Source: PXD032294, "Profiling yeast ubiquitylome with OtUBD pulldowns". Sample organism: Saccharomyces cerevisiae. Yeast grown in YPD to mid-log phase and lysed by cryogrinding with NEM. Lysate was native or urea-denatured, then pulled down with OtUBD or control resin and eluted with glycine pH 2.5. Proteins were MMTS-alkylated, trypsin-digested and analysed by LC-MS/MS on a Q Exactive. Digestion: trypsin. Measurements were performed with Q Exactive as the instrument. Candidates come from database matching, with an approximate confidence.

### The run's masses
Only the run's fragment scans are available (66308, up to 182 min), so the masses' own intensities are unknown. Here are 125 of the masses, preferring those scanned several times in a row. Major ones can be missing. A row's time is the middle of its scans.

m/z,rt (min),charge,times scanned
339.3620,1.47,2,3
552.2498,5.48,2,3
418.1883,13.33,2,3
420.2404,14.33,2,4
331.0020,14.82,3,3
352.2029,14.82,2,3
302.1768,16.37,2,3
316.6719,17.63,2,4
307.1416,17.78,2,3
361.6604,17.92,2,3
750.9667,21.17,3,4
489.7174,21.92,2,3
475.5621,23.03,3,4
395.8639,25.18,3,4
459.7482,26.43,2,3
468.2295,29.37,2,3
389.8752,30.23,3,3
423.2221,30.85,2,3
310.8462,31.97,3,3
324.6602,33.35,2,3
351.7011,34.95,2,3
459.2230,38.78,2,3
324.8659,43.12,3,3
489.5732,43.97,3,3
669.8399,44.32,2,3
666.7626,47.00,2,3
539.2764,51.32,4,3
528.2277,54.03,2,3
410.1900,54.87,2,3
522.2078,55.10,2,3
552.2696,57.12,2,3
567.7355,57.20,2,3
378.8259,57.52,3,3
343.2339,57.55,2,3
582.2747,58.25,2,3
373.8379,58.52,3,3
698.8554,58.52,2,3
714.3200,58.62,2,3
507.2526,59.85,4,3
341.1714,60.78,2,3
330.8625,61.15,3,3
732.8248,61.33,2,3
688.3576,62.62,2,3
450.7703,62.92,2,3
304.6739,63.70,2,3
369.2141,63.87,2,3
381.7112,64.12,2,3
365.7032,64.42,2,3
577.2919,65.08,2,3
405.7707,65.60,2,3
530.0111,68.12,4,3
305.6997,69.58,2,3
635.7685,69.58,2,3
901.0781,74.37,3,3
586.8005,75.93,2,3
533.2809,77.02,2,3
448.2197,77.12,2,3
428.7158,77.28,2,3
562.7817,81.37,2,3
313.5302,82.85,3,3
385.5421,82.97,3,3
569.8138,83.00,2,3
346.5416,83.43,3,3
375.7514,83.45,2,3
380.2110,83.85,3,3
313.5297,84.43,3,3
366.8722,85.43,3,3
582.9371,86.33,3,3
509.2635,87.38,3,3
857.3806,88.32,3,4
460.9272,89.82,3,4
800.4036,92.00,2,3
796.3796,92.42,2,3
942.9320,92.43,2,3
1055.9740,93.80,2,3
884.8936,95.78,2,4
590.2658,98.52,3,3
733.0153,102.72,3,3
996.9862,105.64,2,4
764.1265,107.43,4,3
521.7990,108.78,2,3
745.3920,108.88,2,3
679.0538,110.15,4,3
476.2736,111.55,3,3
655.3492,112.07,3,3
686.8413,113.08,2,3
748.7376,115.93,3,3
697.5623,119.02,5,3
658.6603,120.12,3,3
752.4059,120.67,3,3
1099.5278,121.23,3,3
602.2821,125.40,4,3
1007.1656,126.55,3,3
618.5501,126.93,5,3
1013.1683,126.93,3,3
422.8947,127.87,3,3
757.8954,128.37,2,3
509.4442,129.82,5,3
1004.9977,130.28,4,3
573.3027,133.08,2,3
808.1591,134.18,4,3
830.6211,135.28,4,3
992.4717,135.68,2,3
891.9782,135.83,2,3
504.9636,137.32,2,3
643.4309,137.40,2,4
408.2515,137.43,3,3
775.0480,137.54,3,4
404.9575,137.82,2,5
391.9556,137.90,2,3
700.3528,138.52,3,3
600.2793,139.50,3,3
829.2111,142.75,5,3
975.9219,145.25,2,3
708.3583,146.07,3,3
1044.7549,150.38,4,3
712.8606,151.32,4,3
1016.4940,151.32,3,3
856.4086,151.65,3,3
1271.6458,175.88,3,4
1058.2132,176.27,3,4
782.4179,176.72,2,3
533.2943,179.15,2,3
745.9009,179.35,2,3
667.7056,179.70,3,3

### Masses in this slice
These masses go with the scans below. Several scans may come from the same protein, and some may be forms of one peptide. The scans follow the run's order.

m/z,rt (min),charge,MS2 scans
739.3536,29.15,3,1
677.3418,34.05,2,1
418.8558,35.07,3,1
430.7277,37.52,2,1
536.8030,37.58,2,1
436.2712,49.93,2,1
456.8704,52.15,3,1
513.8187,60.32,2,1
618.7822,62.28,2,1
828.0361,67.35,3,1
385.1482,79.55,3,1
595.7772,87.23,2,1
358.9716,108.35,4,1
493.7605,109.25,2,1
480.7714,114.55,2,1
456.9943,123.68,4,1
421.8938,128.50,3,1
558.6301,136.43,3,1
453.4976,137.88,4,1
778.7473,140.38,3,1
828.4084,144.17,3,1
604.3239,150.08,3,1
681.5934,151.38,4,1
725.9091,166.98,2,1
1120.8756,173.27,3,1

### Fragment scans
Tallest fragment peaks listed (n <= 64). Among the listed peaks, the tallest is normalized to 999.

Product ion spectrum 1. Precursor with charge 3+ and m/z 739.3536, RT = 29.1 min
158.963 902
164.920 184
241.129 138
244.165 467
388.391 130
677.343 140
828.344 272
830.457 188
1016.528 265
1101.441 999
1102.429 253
ID: TRPDNEDTGDVGESENKKPK 90%
Source protein: Nucleolar protein 4 (NOP4, P37838)
Identified fragments: 241.129 (b2-NH3), 244.165 (y2), 828.344 (b7), 830.457 (y7), 1016.528 (y9), 1101.441 (b10)

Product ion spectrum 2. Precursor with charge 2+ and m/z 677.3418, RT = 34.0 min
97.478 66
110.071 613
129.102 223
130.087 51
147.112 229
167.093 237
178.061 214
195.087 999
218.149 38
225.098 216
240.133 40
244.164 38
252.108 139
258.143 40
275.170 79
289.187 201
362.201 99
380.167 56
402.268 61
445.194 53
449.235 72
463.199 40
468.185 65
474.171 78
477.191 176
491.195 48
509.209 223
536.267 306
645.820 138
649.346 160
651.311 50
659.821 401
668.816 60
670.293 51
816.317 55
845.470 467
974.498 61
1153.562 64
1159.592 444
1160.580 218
ID: GHGQEPVISSSQK 99%
Source protein: Transmembrane 9 superfamily member 3 (TMN3, P40071)
Identified fragments: 110.071 (H immonium), 129.102 (y1-H2O), 130.087 (y1-NH3), 147.112 (y1), 167.093 (a2), 195.087 (b2), 252.108 (b3), 258.143 (y2-NH3), 275.170 (y2), 362.201 (y3), 380.167 (b4), 449.235 (y4), 491.195 (b5-H2O), 509.209 (b5), 536.267 (y5), 649.346 (y6), 845.470 (y8), 1159.592 (y11)

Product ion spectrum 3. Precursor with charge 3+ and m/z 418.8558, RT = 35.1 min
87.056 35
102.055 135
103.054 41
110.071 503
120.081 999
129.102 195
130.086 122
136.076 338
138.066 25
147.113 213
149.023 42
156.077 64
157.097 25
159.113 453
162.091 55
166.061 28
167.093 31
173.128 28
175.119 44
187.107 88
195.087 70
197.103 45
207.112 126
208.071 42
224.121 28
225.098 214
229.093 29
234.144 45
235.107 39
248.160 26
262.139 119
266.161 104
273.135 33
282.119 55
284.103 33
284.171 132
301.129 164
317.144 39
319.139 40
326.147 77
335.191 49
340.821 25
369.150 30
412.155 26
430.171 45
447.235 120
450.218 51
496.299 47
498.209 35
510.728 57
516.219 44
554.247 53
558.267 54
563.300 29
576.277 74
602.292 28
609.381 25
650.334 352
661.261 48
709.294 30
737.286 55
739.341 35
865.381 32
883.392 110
ID: FSHGSYEYHK 99%
Source protein: Pyruvate kinase 1 (CDC19, P00549)
Identified fragments: 102.055 (E immonium), 110.071 (H immonium), 120.081 (F immonium), 129.102 (y1-H2O), 130.086 (y1-NH3), 136.076 (Y immonium), 147.113 (y1), 167.093 (internal HG-CO), 195.087 (internal HG), 197.103 (internal SH-CO), 207.112 (a2), 224.121 (y3^2), 225.098 (internal SH), 235.107 (b2), 266.161 (y2-H2O), 273.135 (internal YH-CO), 282.119 (internal SHG), 284.171 (y2), 301.129 (internal YH), 340.821 (y8^3), 369.150 (internal SHGS), 430.171 (internal EYH), 447.235 (y3), 498.209 (b5-H2O), 510.728 (y8^2), 516.219 (b5), 554.247 (y9^2), 558.267 (y4-H2O), 576.277 (y4), 739.341 (y5), 865.381 (y7-H2O), 883.392 (y7)

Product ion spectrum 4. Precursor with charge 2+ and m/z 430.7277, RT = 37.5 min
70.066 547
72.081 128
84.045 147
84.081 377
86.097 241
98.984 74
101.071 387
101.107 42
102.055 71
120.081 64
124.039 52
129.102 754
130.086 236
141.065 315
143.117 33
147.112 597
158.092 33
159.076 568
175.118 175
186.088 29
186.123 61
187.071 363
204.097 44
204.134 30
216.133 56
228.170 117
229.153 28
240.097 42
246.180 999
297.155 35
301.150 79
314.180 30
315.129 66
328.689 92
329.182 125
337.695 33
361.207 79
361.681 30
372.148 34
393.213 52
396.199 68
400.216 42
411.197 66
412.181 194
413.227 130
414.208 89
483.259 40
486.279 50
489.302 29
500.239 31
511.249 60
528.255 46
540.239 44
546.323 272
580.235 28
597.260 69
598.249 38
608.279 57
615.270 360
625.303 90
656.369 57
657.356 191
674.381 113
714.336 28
ID: GEQGKDVK 99%
Source protein: Pyruvate kinase 1 (CDC19, P00549)
Identified fragments: 72.081 (V immonium), 84.045 (E-H2O immonium), 84.081 (K-NH3 immonium), 101.071 (Q immonium), 101.107 (K immonium), 102.055 (E immonium), 129.102 (y1-H2O), 130.086 (y1-NH3), 147.112 (y1), 158.092 (internal QG-CO), 159.076 (a2), 186.088 (internal QG), 186.123 (internal GK), 187.071 (b2), 228.170 (y2-H2O), 229.153 (y2-NH3), 246.180 (y2), 301.150 (internal GKD), 314.180 (internal QGK), 315.129 (b3), 328.689 (y6-H2O^2), 329.182 (y6-NH3^2), 337.695 (y6^2), 361.207 (y3), 372.148 (b4), 393.213 (y7-H2O^2), 400.216 (internal GKDV), 489.302 (y4), 500.239 (b5), 546.323 (y5), 597.260 (b6-H2O), 598.249 (b6-NH3), 615.270 (b6), 656.369 (y6-H2O), 657.356 (y6-NH3), 674.381 (y6), 714.336 (b7)

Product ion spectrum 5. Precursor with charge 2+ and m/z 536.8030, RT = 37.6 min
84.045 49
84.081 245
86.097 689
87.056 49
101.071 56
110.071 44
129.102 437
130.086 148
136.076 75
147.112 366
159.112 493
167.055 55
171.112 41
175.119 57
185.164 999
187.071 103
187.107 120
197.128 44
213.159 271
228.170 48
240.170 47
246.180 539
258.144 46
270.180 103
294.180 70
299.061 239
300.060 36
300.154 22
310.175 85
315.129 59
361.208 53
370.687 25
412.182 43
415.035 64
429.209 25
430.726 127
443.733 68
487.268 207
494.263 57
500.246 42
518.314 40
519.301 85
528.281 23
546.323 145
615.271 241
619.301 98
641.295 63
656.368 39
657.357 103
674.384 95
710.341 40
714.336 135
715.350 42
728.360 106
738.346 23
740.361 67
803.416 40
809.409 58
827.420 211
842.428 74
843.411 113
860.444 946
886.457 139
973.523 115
Compared with scan 4, this peptide measures about 212.15 Da heavier. The peaks in common include that scan's y1, y2, y3, y5 and y6. Moved by the same mass: scan 4's b6 to 827.420 (b8 here).
ID: VLGEQGKDVK 99%
Source protein: Pyruvate kinase 1 (CDC19, P00549)
Identified fragments: 84.045 (E-H2O immonium), 84.081 (K-NH3 immonium), 86.097 (L/I immonium), 101.071 (Q immonium), 129.102 (y1-H2O), 130.086 (y1-NH3), 147.112 (y1), 171.112 (internal LG), 185.164 (a2), 187.071 (internal GE), 213.159 (b2), 228.170 (y2-H2O), 246.180 (y2), 270.180 (b3), 300.154 (internal LGE), 315.129 (internal GEQ), 361.208 (y3), 429.209 (internal QGKD), 430.726 (y8^2), 487.268 (y9^2), 546.323 (y5), 656.368 (y6-H2O), 657.357 (y6-NH3), 674.384 (y6), 803.416 (y7), 809.409 (b8-H2O), 827.420 (b8), 842.428 (y8-H2O), 843.411 (y8-NH3), 860.444 (y8), 973.523 (y9)

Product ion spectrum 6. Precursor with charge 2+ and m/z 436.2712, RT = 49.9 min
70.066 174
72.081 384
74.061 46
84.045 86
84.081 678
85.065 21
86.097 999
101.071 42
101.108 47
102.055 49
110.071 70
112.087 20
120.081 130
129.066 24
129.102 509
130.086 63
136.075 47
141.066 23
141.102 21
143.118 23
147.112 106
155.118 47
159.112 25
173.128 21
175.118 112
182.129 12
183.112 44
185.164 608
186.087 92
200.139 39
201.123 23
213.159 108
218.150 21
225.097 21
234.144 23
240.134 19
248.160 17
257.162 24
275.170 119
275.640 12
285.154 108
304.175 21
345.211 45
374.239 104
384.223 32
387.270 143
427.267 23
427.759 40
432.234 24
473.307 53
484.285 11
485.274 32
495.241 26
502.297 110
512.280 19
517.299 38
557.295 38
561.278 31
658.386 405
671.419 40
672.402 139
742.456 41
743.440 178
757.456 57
ID: KAGLN[Deamidated]IVR 95%
Source protein: Pyruvate kinase 1 (CDC19, P00549)
Identified fragments: 72.081 (V immonium), 84.081 (K-NH3 immonium), 86.097 (L/I immonium), 101.108 (a1), 112.087 (R-NH3 immonium), 175.118 (y1), 182.129 (b2-H2O), 183.112 (b2-NH3), 200.139 (b2), 240.134 (b3-NH3), 257.162 (b3), 387.270 (y3), 427.267 (prec-H2O^2), 427.759 (prec-NH3^2), 484.285 (y4-H2O), 485.274 (b5), 502.297 (y4), 672.402 (y6), 743.440 (y7)

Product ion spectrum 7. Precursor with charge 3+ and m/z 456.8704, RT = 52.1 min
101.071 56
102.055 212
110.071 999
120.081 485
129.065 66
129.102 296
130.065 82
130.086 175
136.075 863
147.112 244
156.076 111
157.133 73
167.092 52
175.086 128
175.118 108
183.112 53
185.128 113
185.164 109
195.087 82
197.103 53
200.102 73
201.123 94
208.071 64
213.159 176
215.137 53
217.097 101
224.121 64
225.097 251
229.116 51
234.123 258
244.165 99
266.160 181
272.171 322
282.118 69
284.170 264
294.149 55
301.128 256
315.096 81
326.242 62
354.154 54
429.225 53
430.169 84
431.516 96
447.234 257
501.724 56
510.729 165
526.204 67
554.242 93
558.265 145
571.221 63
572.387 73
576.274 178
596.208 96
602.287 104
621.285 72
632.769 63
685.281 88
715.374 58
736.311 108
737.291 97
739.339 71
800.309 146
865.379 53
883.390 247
Compared with scan 3, the neutral mass is about 114.04 Da heavier. The peaks in common include that scan's y2, y3, y3^2, y4, y5, y7, y8^2 and y9^2.
ID: NFSHGSYEYHK 99%
Source protein: Pyruvate kinase 1 (CDC19, P00549)
Identified fragments: 102.055 (E immonium), 110.071 (H immonium), 120.081 (F immonium), 129.102 (y1-H2O), 130.086 (y1-NH3), 136.075 (Y immonium), 147.112 (y1), 167.092 (internal HG-CO), 195.087 (internal HG), 197.103 (internal SH-CO), 224.121 (y3^2), 225.097 (internal SH), 234.123 (a2), 266.160 (y2-H2O), 282.118 (internal SHG), 284.170 (y2), 301.128 (internal YH), 429.225 (y3-H2O), 430.169 (internal EYH), 447.234 (y3), 501.724 (y8-H2O^2), 510.729 (y8^2), 526.204 (b5-NH3), 554.242 (y9^2), 558.265 (y4-H2O), 576.274 (y4), 739.339 (y5), 865.379 (y7-H2O), 883.390 (y7)

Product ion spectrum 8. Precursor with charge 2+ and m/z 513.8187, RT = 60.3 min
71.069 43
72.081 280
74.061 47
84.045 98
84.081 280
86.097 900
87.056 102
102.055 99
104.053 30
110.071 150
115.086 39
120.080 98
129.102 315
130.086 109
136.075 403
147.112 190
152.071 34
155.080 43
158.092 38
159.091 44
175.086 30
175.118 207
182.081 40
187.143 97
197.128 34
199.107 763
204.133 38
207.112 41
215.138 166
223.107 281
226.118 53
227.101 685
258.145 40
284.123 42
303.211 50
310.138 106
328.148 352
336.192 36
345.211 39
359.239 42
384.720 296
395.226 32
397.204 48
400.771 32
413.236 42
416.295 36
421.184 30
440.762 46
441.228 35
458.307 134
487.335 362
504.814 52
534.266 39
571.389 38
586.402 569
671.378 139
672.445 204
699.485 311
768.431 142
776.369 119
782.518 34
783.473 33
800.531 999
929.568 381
ID: PETLVALRK 99%
Source protein: Pyruvate kinase 1 (CDC19, P00549)
Identified fragments: 72.081 (V immonium), 74.061 (T immonium), 84.045 (E-H2O immonium), 84.081 (K-NH3 immonium), 86.097 (L/I immonium), 102.055 (E immonium), 129.102 (y1-H2O), 130.086 (y1-NH3), 147.112 (y1), 187.143 (internal TL-CO), 197.128 (internal TL-H2O), 199.107 (a2), 215.138 (internal TL), 227.101 (b2), 303.211 (y2), 310.138 (b3-H2O), 328.148 (b3), 400.771 (y7^2), 413.236 (a4), 416.295 (y3), 440.762 (b8^2), 441.228 (b4), 487.335 (y4), 504.814 (prec-H2O^2), 586.402 (y5), 699.485 (y6), 782.518 (y7-H2O), 800.531 (y7), 929.568 (y8)

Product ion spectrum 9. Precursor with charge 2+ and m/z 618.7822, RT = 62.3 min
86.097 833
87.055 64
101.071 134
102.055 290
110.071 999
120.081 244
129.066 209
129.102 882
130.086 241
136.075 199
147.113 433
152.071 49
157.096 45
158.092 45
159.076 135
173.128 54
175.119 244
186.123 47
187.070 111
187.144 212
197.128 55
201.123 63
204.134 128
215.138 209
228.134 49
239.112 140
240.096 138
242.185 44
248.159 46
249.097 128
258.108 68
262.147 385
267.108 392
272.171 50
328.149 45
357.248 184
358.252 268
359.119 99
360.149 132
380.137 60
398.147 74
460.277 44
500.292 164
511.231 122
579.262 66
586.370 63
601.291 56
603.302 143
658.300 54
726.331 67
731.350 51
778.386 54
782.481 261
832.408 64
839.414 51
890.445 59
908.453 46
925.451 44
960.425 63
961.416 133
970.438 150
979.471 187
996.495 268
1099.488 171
ID: HEMIFTTDDK 99%
Source protein: Pyruvate kinase 1 (CDC19, P00549)
Identified fragments: 86.097 (L/I immonium), 102.055 (E immonium), 110.071 (H immonium), 120.081 (F immonium), 129.102 (y1-H2O), 130.086 (y1-NH3), 147.113 (y1), 239.112 (a2), 249.097 (b2-H2O), 267.108 (b2), 380.137 (b3-H2O), 398.147 (b3), 511.231 (b4), 579.262 (y5), 658.300 (b5), 726.331 (y6), 839.414 (y7), 1099.488 (y9)

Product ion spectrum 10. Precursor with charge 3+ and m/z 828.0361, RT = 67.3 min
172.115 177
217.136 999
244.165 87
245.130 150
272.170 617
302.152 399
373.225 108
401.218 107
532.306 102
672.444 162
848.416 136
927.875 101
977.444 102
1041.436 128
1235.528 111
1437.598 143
ID: MIGVLNNSSESDEEESNDEKQK 90%
Source protein: 26S proteasome regulatory subunit RPN13 (RPN13, O13563)
Identified fragments: 217.136 (a2), 245.130 (b2), 302.152 (b3), 373.225 (a4), 401.218 (b4), 532.306 (y4), 848.416 (y7), 927.875 (y16^2), 977.444 (y8), 1041.436 (y18^2), 1235.528 (y10), 1437.598 (y12)

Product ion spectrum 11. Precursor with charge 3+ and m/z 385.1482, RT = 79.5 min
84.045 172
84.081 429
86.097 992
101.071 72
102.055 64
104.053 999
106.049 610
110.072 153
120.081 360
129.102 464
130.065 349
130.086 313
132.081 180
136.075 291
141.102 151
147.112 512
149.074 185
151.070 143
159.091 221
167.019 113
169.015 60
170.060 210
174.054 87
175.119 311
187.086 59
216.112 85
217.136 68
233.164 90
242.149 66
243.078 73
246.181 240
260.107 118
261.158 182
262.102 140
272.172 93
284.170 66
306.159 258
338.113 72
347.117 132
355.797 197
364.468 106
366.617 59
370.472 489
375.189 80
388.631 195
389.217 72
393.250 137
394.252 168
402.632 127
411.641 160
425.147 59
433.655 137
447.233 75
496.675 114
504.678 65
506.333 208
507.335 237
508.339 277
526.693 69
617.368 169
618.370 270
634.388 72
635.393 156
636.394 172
ID: not identified

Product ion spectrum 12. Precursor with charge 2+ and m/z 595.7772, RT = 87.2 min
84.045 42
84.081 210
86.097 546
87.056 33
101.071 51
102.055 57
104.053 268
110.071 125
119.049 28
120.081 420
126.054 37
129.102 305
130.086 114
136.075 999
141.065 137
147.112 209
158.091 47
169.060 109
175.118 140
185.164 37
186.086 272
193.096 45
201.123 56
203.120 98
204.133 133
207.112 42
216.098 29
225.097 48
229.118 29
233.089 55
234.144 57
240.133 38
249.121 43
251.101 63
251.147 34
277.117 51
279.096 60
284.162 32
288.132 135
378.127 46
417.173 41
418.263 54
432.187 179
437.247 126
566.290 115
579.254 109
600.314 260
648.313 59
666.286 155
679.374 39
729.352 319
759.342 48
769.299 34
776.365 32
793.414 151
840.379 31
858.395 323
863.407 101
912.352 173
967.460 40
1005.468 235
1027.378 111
ID: ANFEEYYVR 99%
Source protein: Hsp90 co-chaperone AHA1 (AHA1, Q12449)
Identified fragments: 84.045 (E-H2O immonium), 87.056 (N immonium), 102.055 (E immonium), 120.081 (F immonium), 136.075 (Y immonium), 158.091 (a2), 169.060 (b2-NH3), 175.118 (y1), 186.086 (b2), 249.121 (internal FE-CO), 277.117 (internal FE), 437.247 (y3), 600.314 (y4), 729.352 (y5), 840.379 (y6-H2O), 858.395 (y6), 1005.468 (y7)

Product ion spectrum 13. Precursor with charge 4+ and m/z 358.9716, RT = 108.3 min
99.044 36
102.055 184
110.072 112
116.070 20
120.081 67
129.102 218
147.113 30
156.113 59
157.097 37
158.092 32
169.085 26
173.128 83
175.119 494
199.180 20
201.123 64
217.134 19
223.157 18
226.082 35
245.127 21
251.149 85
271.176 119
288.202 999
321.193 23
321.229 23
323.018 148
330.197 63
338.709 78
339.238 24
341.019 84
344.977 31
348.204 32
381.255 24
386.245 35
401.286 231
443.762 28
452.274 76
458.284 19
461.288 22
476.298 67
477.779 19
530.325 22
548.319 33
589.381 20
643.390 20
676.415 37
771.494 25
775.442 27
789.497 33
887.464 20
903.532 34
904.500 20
ID: KPLHLSLNEIIR 99%
Source protein: Transmembrane 9 superfamily member 3 (TMN3, P40071)
Identified fragments: 102.055 (E immonium), 110.072 (H immonium), 158.092 (y1-NH3), 173.128 (internal LS-CO), 175.119 (y1), 201.123 (internal LS), 223.157 (internal LH-CO), 251.149 (internal LH), 271.176 (y2-NH3), 288.202 (y2), 321.229 (b3-H2O), 330.197 (b6-NH3^2), 338.709 (b6^2), 339.238 (b3), 348.204 (internal PLH), 386.245 (b7-H2O^2), 401.286 (y3), 443.762 (b8-NH3^2), 452.274 (b8^2), 458.284 (b4-H2O), 461.288 (internal PLHL), 476.298 (b4), 530.325 (y4), 548.319 (internal PLHLS), 589.381 (b5), 676.415 (b6), 789.497 (b7), 903.532 (b8)

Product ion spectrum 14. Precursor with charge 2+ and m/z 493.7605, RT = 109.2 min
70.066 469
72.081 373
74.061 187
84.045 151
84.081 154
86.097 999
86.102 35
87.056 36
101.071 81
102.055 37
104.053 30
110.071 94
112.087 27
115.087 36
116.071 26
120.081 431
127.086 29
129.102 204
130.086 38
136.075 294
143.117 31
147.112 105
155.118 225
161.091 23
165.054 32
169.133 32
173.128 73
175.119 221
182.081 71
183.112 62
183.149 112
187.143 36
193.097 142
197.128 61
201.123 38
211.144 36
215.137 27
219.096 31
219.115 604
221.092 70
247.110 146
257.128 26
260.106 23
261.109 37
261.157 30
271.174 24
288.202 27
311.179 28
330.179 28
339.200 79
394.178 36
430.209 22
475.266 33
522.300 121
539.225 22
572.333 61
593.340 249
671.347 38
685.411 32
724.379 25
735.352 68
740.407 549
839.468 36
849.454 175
ID: M[Oxidation]VFASFIR 99%
Source protein: Pyruvate kinase 1 (CDC19, P00549)
Identified fragments: 72.081 (V immonium), 86.097 (L/I immonium), 104.053 (M immonium), 112.087 (R-NH3 immonium), 120.081 (F immonium), 175.119 (y1), 183.112 (b2-CH4SO), 219.115 (a2), 247.110 (b2), 261.157 (internal FI), 271.174 (y2-NH3), 288.202 (y2), 330.179 (b3-CH4SO), 394.178 (b3), 522.300 (y4), 593.340 (y5), 740.407 (y6), 839.468 (y7)

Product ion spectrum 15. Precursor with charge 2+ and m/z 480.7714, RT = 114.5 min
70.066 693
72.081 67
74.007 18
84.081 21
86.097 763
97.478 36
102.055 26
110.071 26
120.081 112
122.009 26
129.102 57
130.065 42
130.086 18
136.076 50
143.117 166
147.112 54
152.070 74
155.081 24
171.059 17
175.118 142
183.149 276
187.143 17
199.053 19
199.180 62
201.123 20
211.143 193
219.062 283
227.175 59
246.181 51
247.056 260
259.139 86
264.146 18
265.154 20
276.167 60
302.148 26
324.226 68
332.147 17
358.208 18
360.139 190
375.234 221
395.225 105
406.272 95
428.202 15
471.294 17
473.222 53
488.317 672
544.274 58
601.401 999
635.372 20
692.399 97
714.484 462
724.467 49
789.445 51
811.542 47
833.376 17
ID: C[Methylthio]PIILVTR 99%
Source protein: Pyruvate kinase 1 (CDC19, P00549) (or a close relative)
Identified fragments: 70.066 (P immonium), 72.081 (V immonium), 86.097 (L/I immonium), 122.009 (a1), 175.118 (y1), 183.149 (internal PI-CO), 199.180 (internal II-CO), 201.123 (internal VT), 211.143 (internal PI), 219.062 (a2), 227.175 (internal II), 247.056 (b2), 259.139 (y2-NH3), 276.167 (y2), 324.226 (internal PII), 332.147 (a3), 358.208 (y3-NH3), 360.139 (b3), 375.234 (y3), 406.272 (y7^2), 471.294 (y4-NH3), 473.222 (b4), 488.317 (y4), 601.401 (y5), 714.484 (y6), 811.542 (y7)

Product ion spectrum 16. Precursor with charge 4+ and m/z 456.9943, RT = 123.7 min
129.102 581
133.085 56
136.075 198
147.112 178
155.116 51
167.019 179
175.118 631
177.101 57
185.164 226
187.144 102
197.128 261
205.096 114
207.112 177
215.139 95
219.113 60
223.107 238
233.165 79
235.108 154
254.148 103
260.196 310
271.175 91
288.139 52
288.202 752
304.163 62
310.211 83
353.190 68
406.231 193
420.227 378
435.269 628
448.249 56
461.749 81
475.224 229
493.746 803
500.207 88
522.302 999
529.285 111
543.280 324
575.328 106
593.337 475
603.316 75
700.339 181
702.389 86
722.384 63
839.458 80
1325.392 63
Relative to scan 14, this peptide measures about 838.44 Da heavier. Shared peaks include scan 14's y1, y2, y4 and y5.
ID: FGVKNGVHM[Oxidation]VFASFIR 99%
Source protein: Pyruvate kinase 1 (CDC19, P00549)
Identified fragments: 175.118 (y1), 177.101 (a2), 205.096 (b2), 207.112 (internal SF-CO), 219.113 (internal FA), 235.108 (internal SF), 271.175 (y2-NH3), 288.202 (y2), 304.163 (b3), 420.227 (b8^2), 435.269 (y3), 493.746 (b9^2), 522.302 (y4), 543.280 (b10^2), 575.328 (y5-H2O), 593.337 (y5), 603.316 (b6), 702.389 (b7)

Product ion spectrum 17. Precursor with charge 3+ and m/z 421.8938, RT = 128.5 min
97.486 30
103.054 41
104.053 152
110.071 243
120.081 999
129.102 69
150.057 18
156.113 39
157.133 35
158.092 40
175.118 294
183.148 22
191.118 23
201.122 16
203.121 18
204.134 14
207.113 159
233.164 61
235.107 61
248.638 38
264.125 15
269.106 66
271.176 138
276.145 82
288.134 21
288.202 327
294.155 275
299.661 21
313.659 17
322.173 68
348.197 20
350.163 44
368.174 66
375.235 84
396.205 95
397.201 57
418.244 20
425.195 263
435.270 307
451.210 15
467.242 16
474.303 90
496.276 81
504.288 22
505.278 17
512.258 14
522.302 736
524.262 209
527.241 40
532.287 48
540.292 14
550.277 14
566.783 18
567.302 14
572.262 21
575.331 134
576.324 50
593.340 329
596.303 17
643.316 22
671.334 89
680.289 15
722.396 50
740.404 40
Compared with scan 14, this peptide measures about 277.15 Da heavier. Shared peaks include that scan's y1, y2, y4, y5 and y6. Shifted by that mass: scan 14's b2 to 524.262 (b5 here), b3 to 671.334 (b6 here).
ID: GVHMVFASFIR 99%
Source protein: Pyruvate kinase 1 (CDC19, P00549)
Identified fragments: 104.053 (M immonium), 110.071 (H immonium), 120.081 (F immonium), 129.102 (a2), 158.092 (y1-NH3), 175.118 (y1), 207.113 (internal SF-CO), 235.107 (internal SF), 269.106 (internal HM), 271.176 (y2-NH3), 276.145 (b3-H2O), 288.202 (y2), 294.155 (b3), 368.174 (internal VHM), 397.201 (a4), 418.244 (y3-NH3), 425.195 (b4), 435.270 (y3), 467.242 (internal VHMV), 504.288 (y4-H2O), 505.278 (y4-NH3), 522.302 (y4), 524.262 (b5), 575.331 (y5-H2O), 593.340 (y5), 671.334 (b6), 722.396 (y6-H2O), 740.404 (y6)

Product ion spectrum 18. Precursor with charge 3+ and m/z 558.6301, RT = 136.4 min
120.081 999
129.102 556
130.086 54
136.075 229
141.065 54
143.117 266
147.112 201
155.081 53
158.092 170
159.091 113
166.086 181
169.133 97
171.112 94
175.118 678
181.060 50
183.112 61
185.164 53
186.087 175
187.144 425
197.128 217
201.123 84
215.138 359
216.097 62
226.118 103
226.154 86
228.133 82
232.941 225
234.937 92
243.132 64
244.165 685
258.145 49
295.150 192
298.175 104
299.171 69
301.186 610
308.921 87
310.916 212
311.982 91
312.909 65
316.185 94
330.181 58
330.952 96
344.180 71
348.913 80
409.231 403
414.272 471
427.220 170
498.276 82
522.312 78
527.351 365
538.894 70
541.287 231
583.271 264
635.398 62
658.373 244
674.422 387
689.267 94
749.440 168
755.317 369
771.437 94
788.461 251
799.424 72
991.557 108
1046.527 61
ID: EDDKIGDLNFLIGPK 99%
Source protein: General transcription and DNA repair factor IIH helicase/translocase subunit XPB/SSL2 (SSL2, Q00578)
Identified fragments: 120.081 (F immonium), 129.102 (y1-H2O), 130.086 (y1-NH3), 147.112 (y1), 226.154 (y2-H2O), 244.165 (y2), 301.186 (y3), 414.272 (y4), 527.351 (y5), 583.271 (b5-H2O), 674.422 (y6), 755.317 (b7-H2O), 771.437 (y7-NH3), 788.461 (y7)

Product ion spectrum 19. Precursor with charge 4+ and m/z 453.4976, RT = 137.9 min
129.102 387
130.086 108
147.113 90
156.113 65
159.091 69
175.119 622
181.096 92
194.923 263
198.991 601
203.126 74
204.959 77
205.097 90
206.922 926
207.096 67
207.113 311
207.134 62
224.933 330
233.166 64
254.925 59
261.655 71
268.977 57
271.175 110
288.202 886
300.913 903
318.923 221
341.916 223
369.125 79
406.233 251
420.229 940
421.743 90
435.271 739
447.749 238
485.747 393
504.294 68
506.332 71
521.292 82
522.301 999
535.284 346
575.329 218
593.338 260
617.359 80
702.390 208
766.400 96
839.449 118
ID: FGVKNGVHMVFASFIR selected as M+2 99%
Source protein: Pyruvate kinase 1 (CDC19, P00549)
Identified fragments: 175.119 (y1), 205.097 (b2), 261.655 (y4^2), 271.175 (y2-NH3), 288.202 (y2), 420.229 (b8^2), 435.271 (y3), 485.747 (b9^2), 504.294 (y4-H2O), 522.301 (y4), 535.284 (b10^2), 575.329 (y5-H2O), 593.338 (y5), 702.390 (b7), 839.449 (b8)

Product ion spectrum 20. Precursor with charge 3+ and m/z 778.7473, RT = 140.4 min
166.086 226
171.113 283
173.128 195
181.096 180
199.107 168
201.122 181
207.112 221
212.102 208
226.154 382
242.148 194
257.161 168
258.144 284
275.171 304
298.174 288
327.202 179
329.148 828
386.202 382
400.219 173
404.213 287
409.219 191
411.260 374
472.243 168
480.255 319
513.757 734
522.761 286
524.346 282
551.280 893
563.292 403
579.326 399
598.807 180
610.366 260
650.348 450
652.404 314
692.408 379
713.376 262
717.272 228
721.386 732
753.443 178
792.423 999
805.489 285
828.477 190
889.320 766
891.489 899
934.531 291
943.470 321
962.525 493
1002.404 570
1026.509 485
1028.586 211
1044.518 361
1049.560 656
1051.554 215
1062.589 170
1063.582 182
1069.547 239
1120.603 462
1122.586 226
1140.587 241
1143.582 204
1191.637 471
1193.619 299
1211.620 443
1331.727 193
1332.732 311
ID: TPKPTSTTETVAASAVAAVFEQK 99%
Source protein: Pyruvate kinase 1 (CDC19, P00549)
Identified fragments: 171.113 (a2), 173.128 (internal TV-CO), 181.096 (b2-H2O), 199.107 (b2), 201.122 (internal TV), 226.154 (internal PK), 242.148 (internal VAA), 257.161 (y2-H2O), 258.144 (y2-NH3), 275.171 (y2), 327.202 (b3), 386.202 (y3-H2O), 404.213 (y3), 472.243 (b9^2), 513.757 (b10-H2O^2), 522.761 (b10^2), 551.280 (y4), 563.292 (b11-H2O^2), 598.807 (b12-H2O^2), 650.348 (y5), 713.376 (b7), 721.386 (y6), 792.423 (y7), 891.489 (y8), 943.470 (b9), 962.525 (y9), 1026.509 (b10-H2O), 1044.518 (b10), 1049.560 (y10), 1120.603 (y11), 1143.582 (b11), 1191.637 (y12)

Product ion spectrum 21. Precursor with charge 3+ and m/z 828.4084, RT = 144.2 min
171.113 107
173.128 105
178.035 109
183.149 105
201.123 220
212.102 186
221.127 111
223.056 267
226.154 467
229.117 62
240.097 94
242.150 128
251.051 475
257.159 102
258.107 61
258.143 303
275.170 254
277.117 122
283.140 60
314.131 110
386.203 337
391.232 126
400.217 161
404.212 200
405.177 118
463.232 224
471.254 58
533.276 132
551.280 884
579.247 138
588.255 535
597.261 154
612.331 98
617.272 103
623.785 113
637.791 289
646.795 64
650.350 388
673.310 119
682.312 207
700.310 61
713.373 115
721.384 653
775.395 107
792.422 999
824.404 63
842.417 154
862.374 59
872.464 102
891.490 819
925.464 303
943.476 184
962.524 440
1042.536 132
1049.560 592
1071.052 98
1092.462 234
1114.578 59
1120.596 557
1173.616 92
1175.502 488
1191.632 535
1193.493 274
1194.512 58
Relative to scan 20, the neutral mass is about 148.98 Da heavier. Shared peaks include that scan's y5, y6, y7, y8, y9, y10, y11 and y12. Shifted by that mass, divided by the ion's charge: scan 20's b7 to 862.374 (b8 here), b9 to 1092.462 (b10 here), b10^2 to 597.261 (b11^2 here).
ID: C[Methylthio]TPKPTSTTETVAASAVAAVFEQK 99%
Source protein: Pyruvate kinase 1 (CDC19, P00549)
Identified fragments: 171.113 (internal VA), 173.128 (internal TV-CO), 201.123 (internal TV), 223.056 (a2), 226.154 (internal PK), 240.097 (internal EQ-H2O), 242.150 (internal VAA), 251.051 (b2), 257.159 (y2-H2O), 258.107 (internal EQ), 258.143 (y2-NH3), 275.170 (y2), 277.117 (internal FE), 386.203 (y3-H2O), 404.212 (y3), 405.177 (internal FEQ), 551.280 (y4), 588.255 (b11-H2O^2), 597.261 (b11^2), 612.331 (internal PKPTST), 617.272 (internal PTSTTE), 637.791 (b12-H2O^2), 646.795 (b12^2), 650.350 (y5), 673.310 (b13-H2O^2), 682.312 (b13^2), 721.384 (y6), 775.395 (y7-NH3), 792.422 (y7), 862.374 (b8), 891.490 (y8), 962.524 (y9), 1049.560 (y10), 1092.462 (b10), 1120.596 (y11), 1173.616 (y12-H2O), 1175.502 (b11-H2O), 1191.632 (y12)

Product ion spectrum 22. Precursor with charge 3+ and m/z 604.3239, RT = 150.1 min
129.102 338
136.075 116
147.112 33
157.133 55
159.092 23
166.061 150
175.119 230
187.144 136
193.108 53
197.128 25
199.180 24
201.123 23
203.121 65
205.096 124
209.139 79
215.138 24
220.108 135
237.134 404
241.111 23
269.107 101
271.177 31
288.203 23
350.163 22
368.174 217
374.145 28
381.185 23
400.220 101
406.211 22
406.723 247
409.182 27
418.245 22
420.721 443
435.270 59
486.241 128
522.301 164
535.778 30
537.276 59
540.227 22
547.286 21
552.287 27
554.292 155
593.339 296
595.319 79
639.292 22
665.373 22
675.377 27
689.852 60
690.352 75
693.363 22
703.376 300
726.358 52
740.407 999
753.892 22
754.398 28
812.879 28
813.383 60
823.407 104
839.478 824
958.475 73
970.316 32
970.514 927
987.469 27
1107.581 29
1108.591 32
ID: FGVKN[Deamidated]GVHMVFASFIR selected as M+1 90%
Source protein: Pyruvate kinase 1 (CDC19, P00549)
Identified fragments: 175.119 (y1), 205.096 (b2), 209.139 (internal VH-CO), 237.134 (internal VH), 241.111 (internal HM-CO), 269.107 (internal HM), 271.177 (y2-NH3), 288.203 (y2), 368.174 (internal VHM), 400.220 (internal GVKN[Deamidated]), 409.182 (internal N[Deamidated]GVH), 418.245 (y3-NH3), 420.721 (b8^2), 435.270 (y3), 486.241 (b9^2), 522.301 (y4), 535.778 (b10^2), 547.286 (b5), 554.292 (y9^2), 593.339 (y5), 675.377 (a7), 689.852 (y12^2), 690.352 (y12^2 iso1), 703.376 (b7), 740.407 (y6), 753.892 (y13^2), 754.398 (y13^2 iso1), 823.407 (b8-NH3), 839.478 (y7), 970.514 (y8), 1107.581 (y9), 1108.591 (y9 iso1)

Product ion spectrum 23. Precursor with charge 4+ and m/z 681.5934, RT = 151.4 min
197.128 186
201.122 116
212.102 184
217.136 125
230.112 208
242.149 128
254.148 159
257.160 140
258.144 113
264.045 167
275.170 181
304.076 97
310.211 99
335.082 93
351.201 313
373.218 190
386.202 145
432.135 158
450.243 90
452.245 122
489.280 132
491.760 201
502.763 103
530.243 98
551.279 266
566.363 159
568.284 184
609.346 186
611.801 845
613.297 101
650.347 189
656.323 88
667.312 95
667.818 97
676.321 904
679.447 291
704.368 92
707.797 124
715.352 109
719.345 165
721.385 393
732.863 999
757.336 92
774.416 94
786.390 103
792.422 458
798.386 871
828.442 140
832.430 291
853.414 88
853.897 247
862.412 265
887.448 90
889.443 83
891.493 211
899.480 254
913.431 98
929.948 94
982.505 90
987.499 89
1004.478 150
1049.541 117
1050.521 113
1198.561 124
ID: LAGKPVIC[Methylthio]ATQMLESMTYNPRPTR 99%
Source protein: Pyruvate kinase 1 (CDC19, P00549)
Identified fragments: 197.128 (internal PV), 212.102 (internal NP), 230.112 (internal TQ), 242.149 (b3), 257.160 (internal AGK), 275.170 (b6-NH3^2), 310.211 (internal PVI), 373.218 (y3), 450.243 (b9^2), 452.245 (y7^2), 491.760 (b10-H2O^2), 502.763 (y8^2), 530.243 (internal PVIC[Methylthio]A), 566.363 (b6), 568.284 (y9^2), 609.346 (y5-NH3), 611.801 (y10^2), 667.312 (y11-H2O^2), 667.818 (y11-H2O^2 iso1), 676.321 (y11^2), 679.447 (b7), 732.863 (y12^2), 798.386 (y13^2), 828.442 (b8), 853.414 (y14-H2O^2), 853.897 (y14-NH3^2), 862.412 (y14^2), 899.480 (b9), 987.499 (y8-NH3)

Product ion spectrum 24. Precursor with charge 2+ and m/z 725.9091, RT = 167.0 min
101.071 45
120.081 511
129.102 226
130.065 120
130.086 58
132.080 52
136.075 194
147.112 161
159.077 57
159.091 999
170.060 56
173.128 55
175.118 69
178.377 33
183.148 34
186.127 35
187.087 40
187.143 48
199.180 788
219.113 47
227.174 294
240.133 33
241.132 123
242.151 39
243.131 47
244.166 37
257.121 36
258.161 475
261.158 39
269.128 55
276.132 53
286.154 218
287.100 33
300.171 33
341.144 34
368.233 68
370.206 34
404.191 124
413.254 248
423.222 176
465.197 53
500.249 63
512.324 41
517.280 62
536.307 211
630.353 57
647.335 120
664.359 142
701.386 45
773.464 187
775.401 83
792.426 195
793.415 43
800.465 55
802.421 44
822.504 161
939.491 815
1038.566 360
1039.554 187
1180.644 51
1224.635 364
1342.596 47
ID: LIWVFQQLFEK 99%
Source protein: 27S pre-rRNA (guanosine(2922)-2'-O)-methyltransferase (SPB1, P25582)
Identified fragments: 101.071 (Q immonium), 120.081 (F immonium), 129.102 (y1-H2O), 130.086 (y1-NH3), 147.112 (y1), 159.091 (W immonium), 199.180 (a2), 227.174 (b2), 242.151 (internal QL), 257.121 (internal QQ), 258.161 (internal WV-CO), 261.158 (internal LF), 276.132 (internal FQ), 286.154 (internal WV), 300.171 (internal IW), 370.206 (internal QQL), 404.191 (internal FQQ), 413.254 (b3), 423.222 (y3), 512.324 (b4), 536.307 (y4), 647.335 (y5-NH3), 664.359 (y5), 775.401 (y6-NH3), 792.426 (y6), 939.491 (y7), 1038.566 (y8), 1224.635 (y9)

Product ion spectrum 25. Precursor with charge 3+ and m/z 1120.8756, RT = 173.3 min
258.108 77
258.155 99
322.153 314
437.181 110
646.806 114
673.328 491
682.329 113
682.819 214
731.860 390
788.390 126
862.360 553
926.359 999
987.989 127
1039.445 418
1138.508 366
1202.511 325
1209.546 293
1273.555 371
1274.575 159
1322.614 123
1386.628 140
ID: YPINAVTTMAETAVIAEQAIAYLPNYDDM[Oxidation]R 60%
Source protein: Pyruvate kinase 1 (CDC19, P00549), if the peptide is right
Identified fragments: 258.108 (internal EQ), 258.155 (y2-CH4SO), 322.153 (y2), 437.181 (y3), 926.359 (y7), 1039.445 (y8), 1138.508 (y9-CH4SO), 1202.511 (y9), 1209.546 (y10-CH4SO), 1273.555 (y10), 1386.628 (y11)

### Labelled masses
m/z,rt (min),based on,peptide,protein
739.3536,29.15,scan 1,TRPDNEDTGDVGESENKKPK,NOP4
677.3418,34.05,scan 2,GHGQEPVISSSQK,TMN3
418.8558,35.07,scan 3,FSHGSYEYHK,CDC19
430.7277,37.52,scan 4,GEQGKDVK,CDC19
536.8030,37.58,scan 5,VLGEQGKDVK,CDC19
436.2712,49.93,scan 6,KAGLN[Deamidated]IVR,CDC19
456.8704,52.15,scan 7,NFSHGSYEYHK,CDC19
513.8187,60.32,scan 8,PETLVALRK,CDC19
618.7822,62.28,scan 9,HEMIFTTDDK,CDC19
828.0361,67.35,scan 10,MIGVLNNSSESDEEESNDEKQK,RPN13
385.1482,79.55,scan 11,not assigned,-
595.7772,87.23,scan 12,ANFEEYYVR,AHA1
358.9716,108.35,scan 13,KPLHLSLNEIIR,TMN3
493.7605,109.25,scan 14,M[Oxidation]VFASFIR,CDC19
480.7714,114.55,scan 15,C[Methylthio]PIILVTR,CDC19 (or a close relative)
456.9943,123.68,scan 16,FGVKNGVHM[Oxidation]VFASFIR,CDC19
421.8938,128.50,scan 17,GVHMVFASFIR,CDC19
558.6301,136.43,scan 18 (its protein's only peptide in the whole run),EDDKIGDLNFLIGPK,SSL2 (rests on one peptide)
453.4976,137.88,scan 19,FGVKNGVHMVFASFIR selected as M+2,CDC19
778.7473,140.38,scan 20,TPKPTSTTETVAASAVAAVFEQK,CDC19
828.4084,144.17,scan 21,C[Methylthio]TPKPTSTTETVAASAVAAVFEQK,CDC19
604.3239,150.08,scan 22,FGVKN[Deamidated]GVHMVFASFIR selected as M+1,CDC19
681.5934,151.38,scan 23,LAGKPVIC[Methylthio]ATQMLESMTYNPRPTR,CDC19
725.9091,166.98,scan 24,LIWVFQQLFEK,SPB1
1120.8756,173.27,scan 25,YPINAVTTMAETAVIAEQAIAYLPNYDDM[Oxidation]R (uncertain),"CDC19, if the peptide is right"

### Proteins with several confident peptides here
- Scans 2 and 13: 2 peptides of Transmembrane 9 superfamily member 3 (TMN3, P40071). These scans cover residues 33-45 and 95-106 of its 706 residues.
- Scans 3, 4, 5, 6, 7, 8, 9, 14, 15, 16, 17, 19, 20, 21, 22 and 23: 14 peptides of Pyruvate kinase 1 (CDC19, P00549). These scans cover residues 34-49, 51-61, 107-116, 201-216, 227-236, 289-312, 371-394 and 418-425 of its 500 residues. 1 of the peptides could also come from a close relative. Scan 25 may belong here too.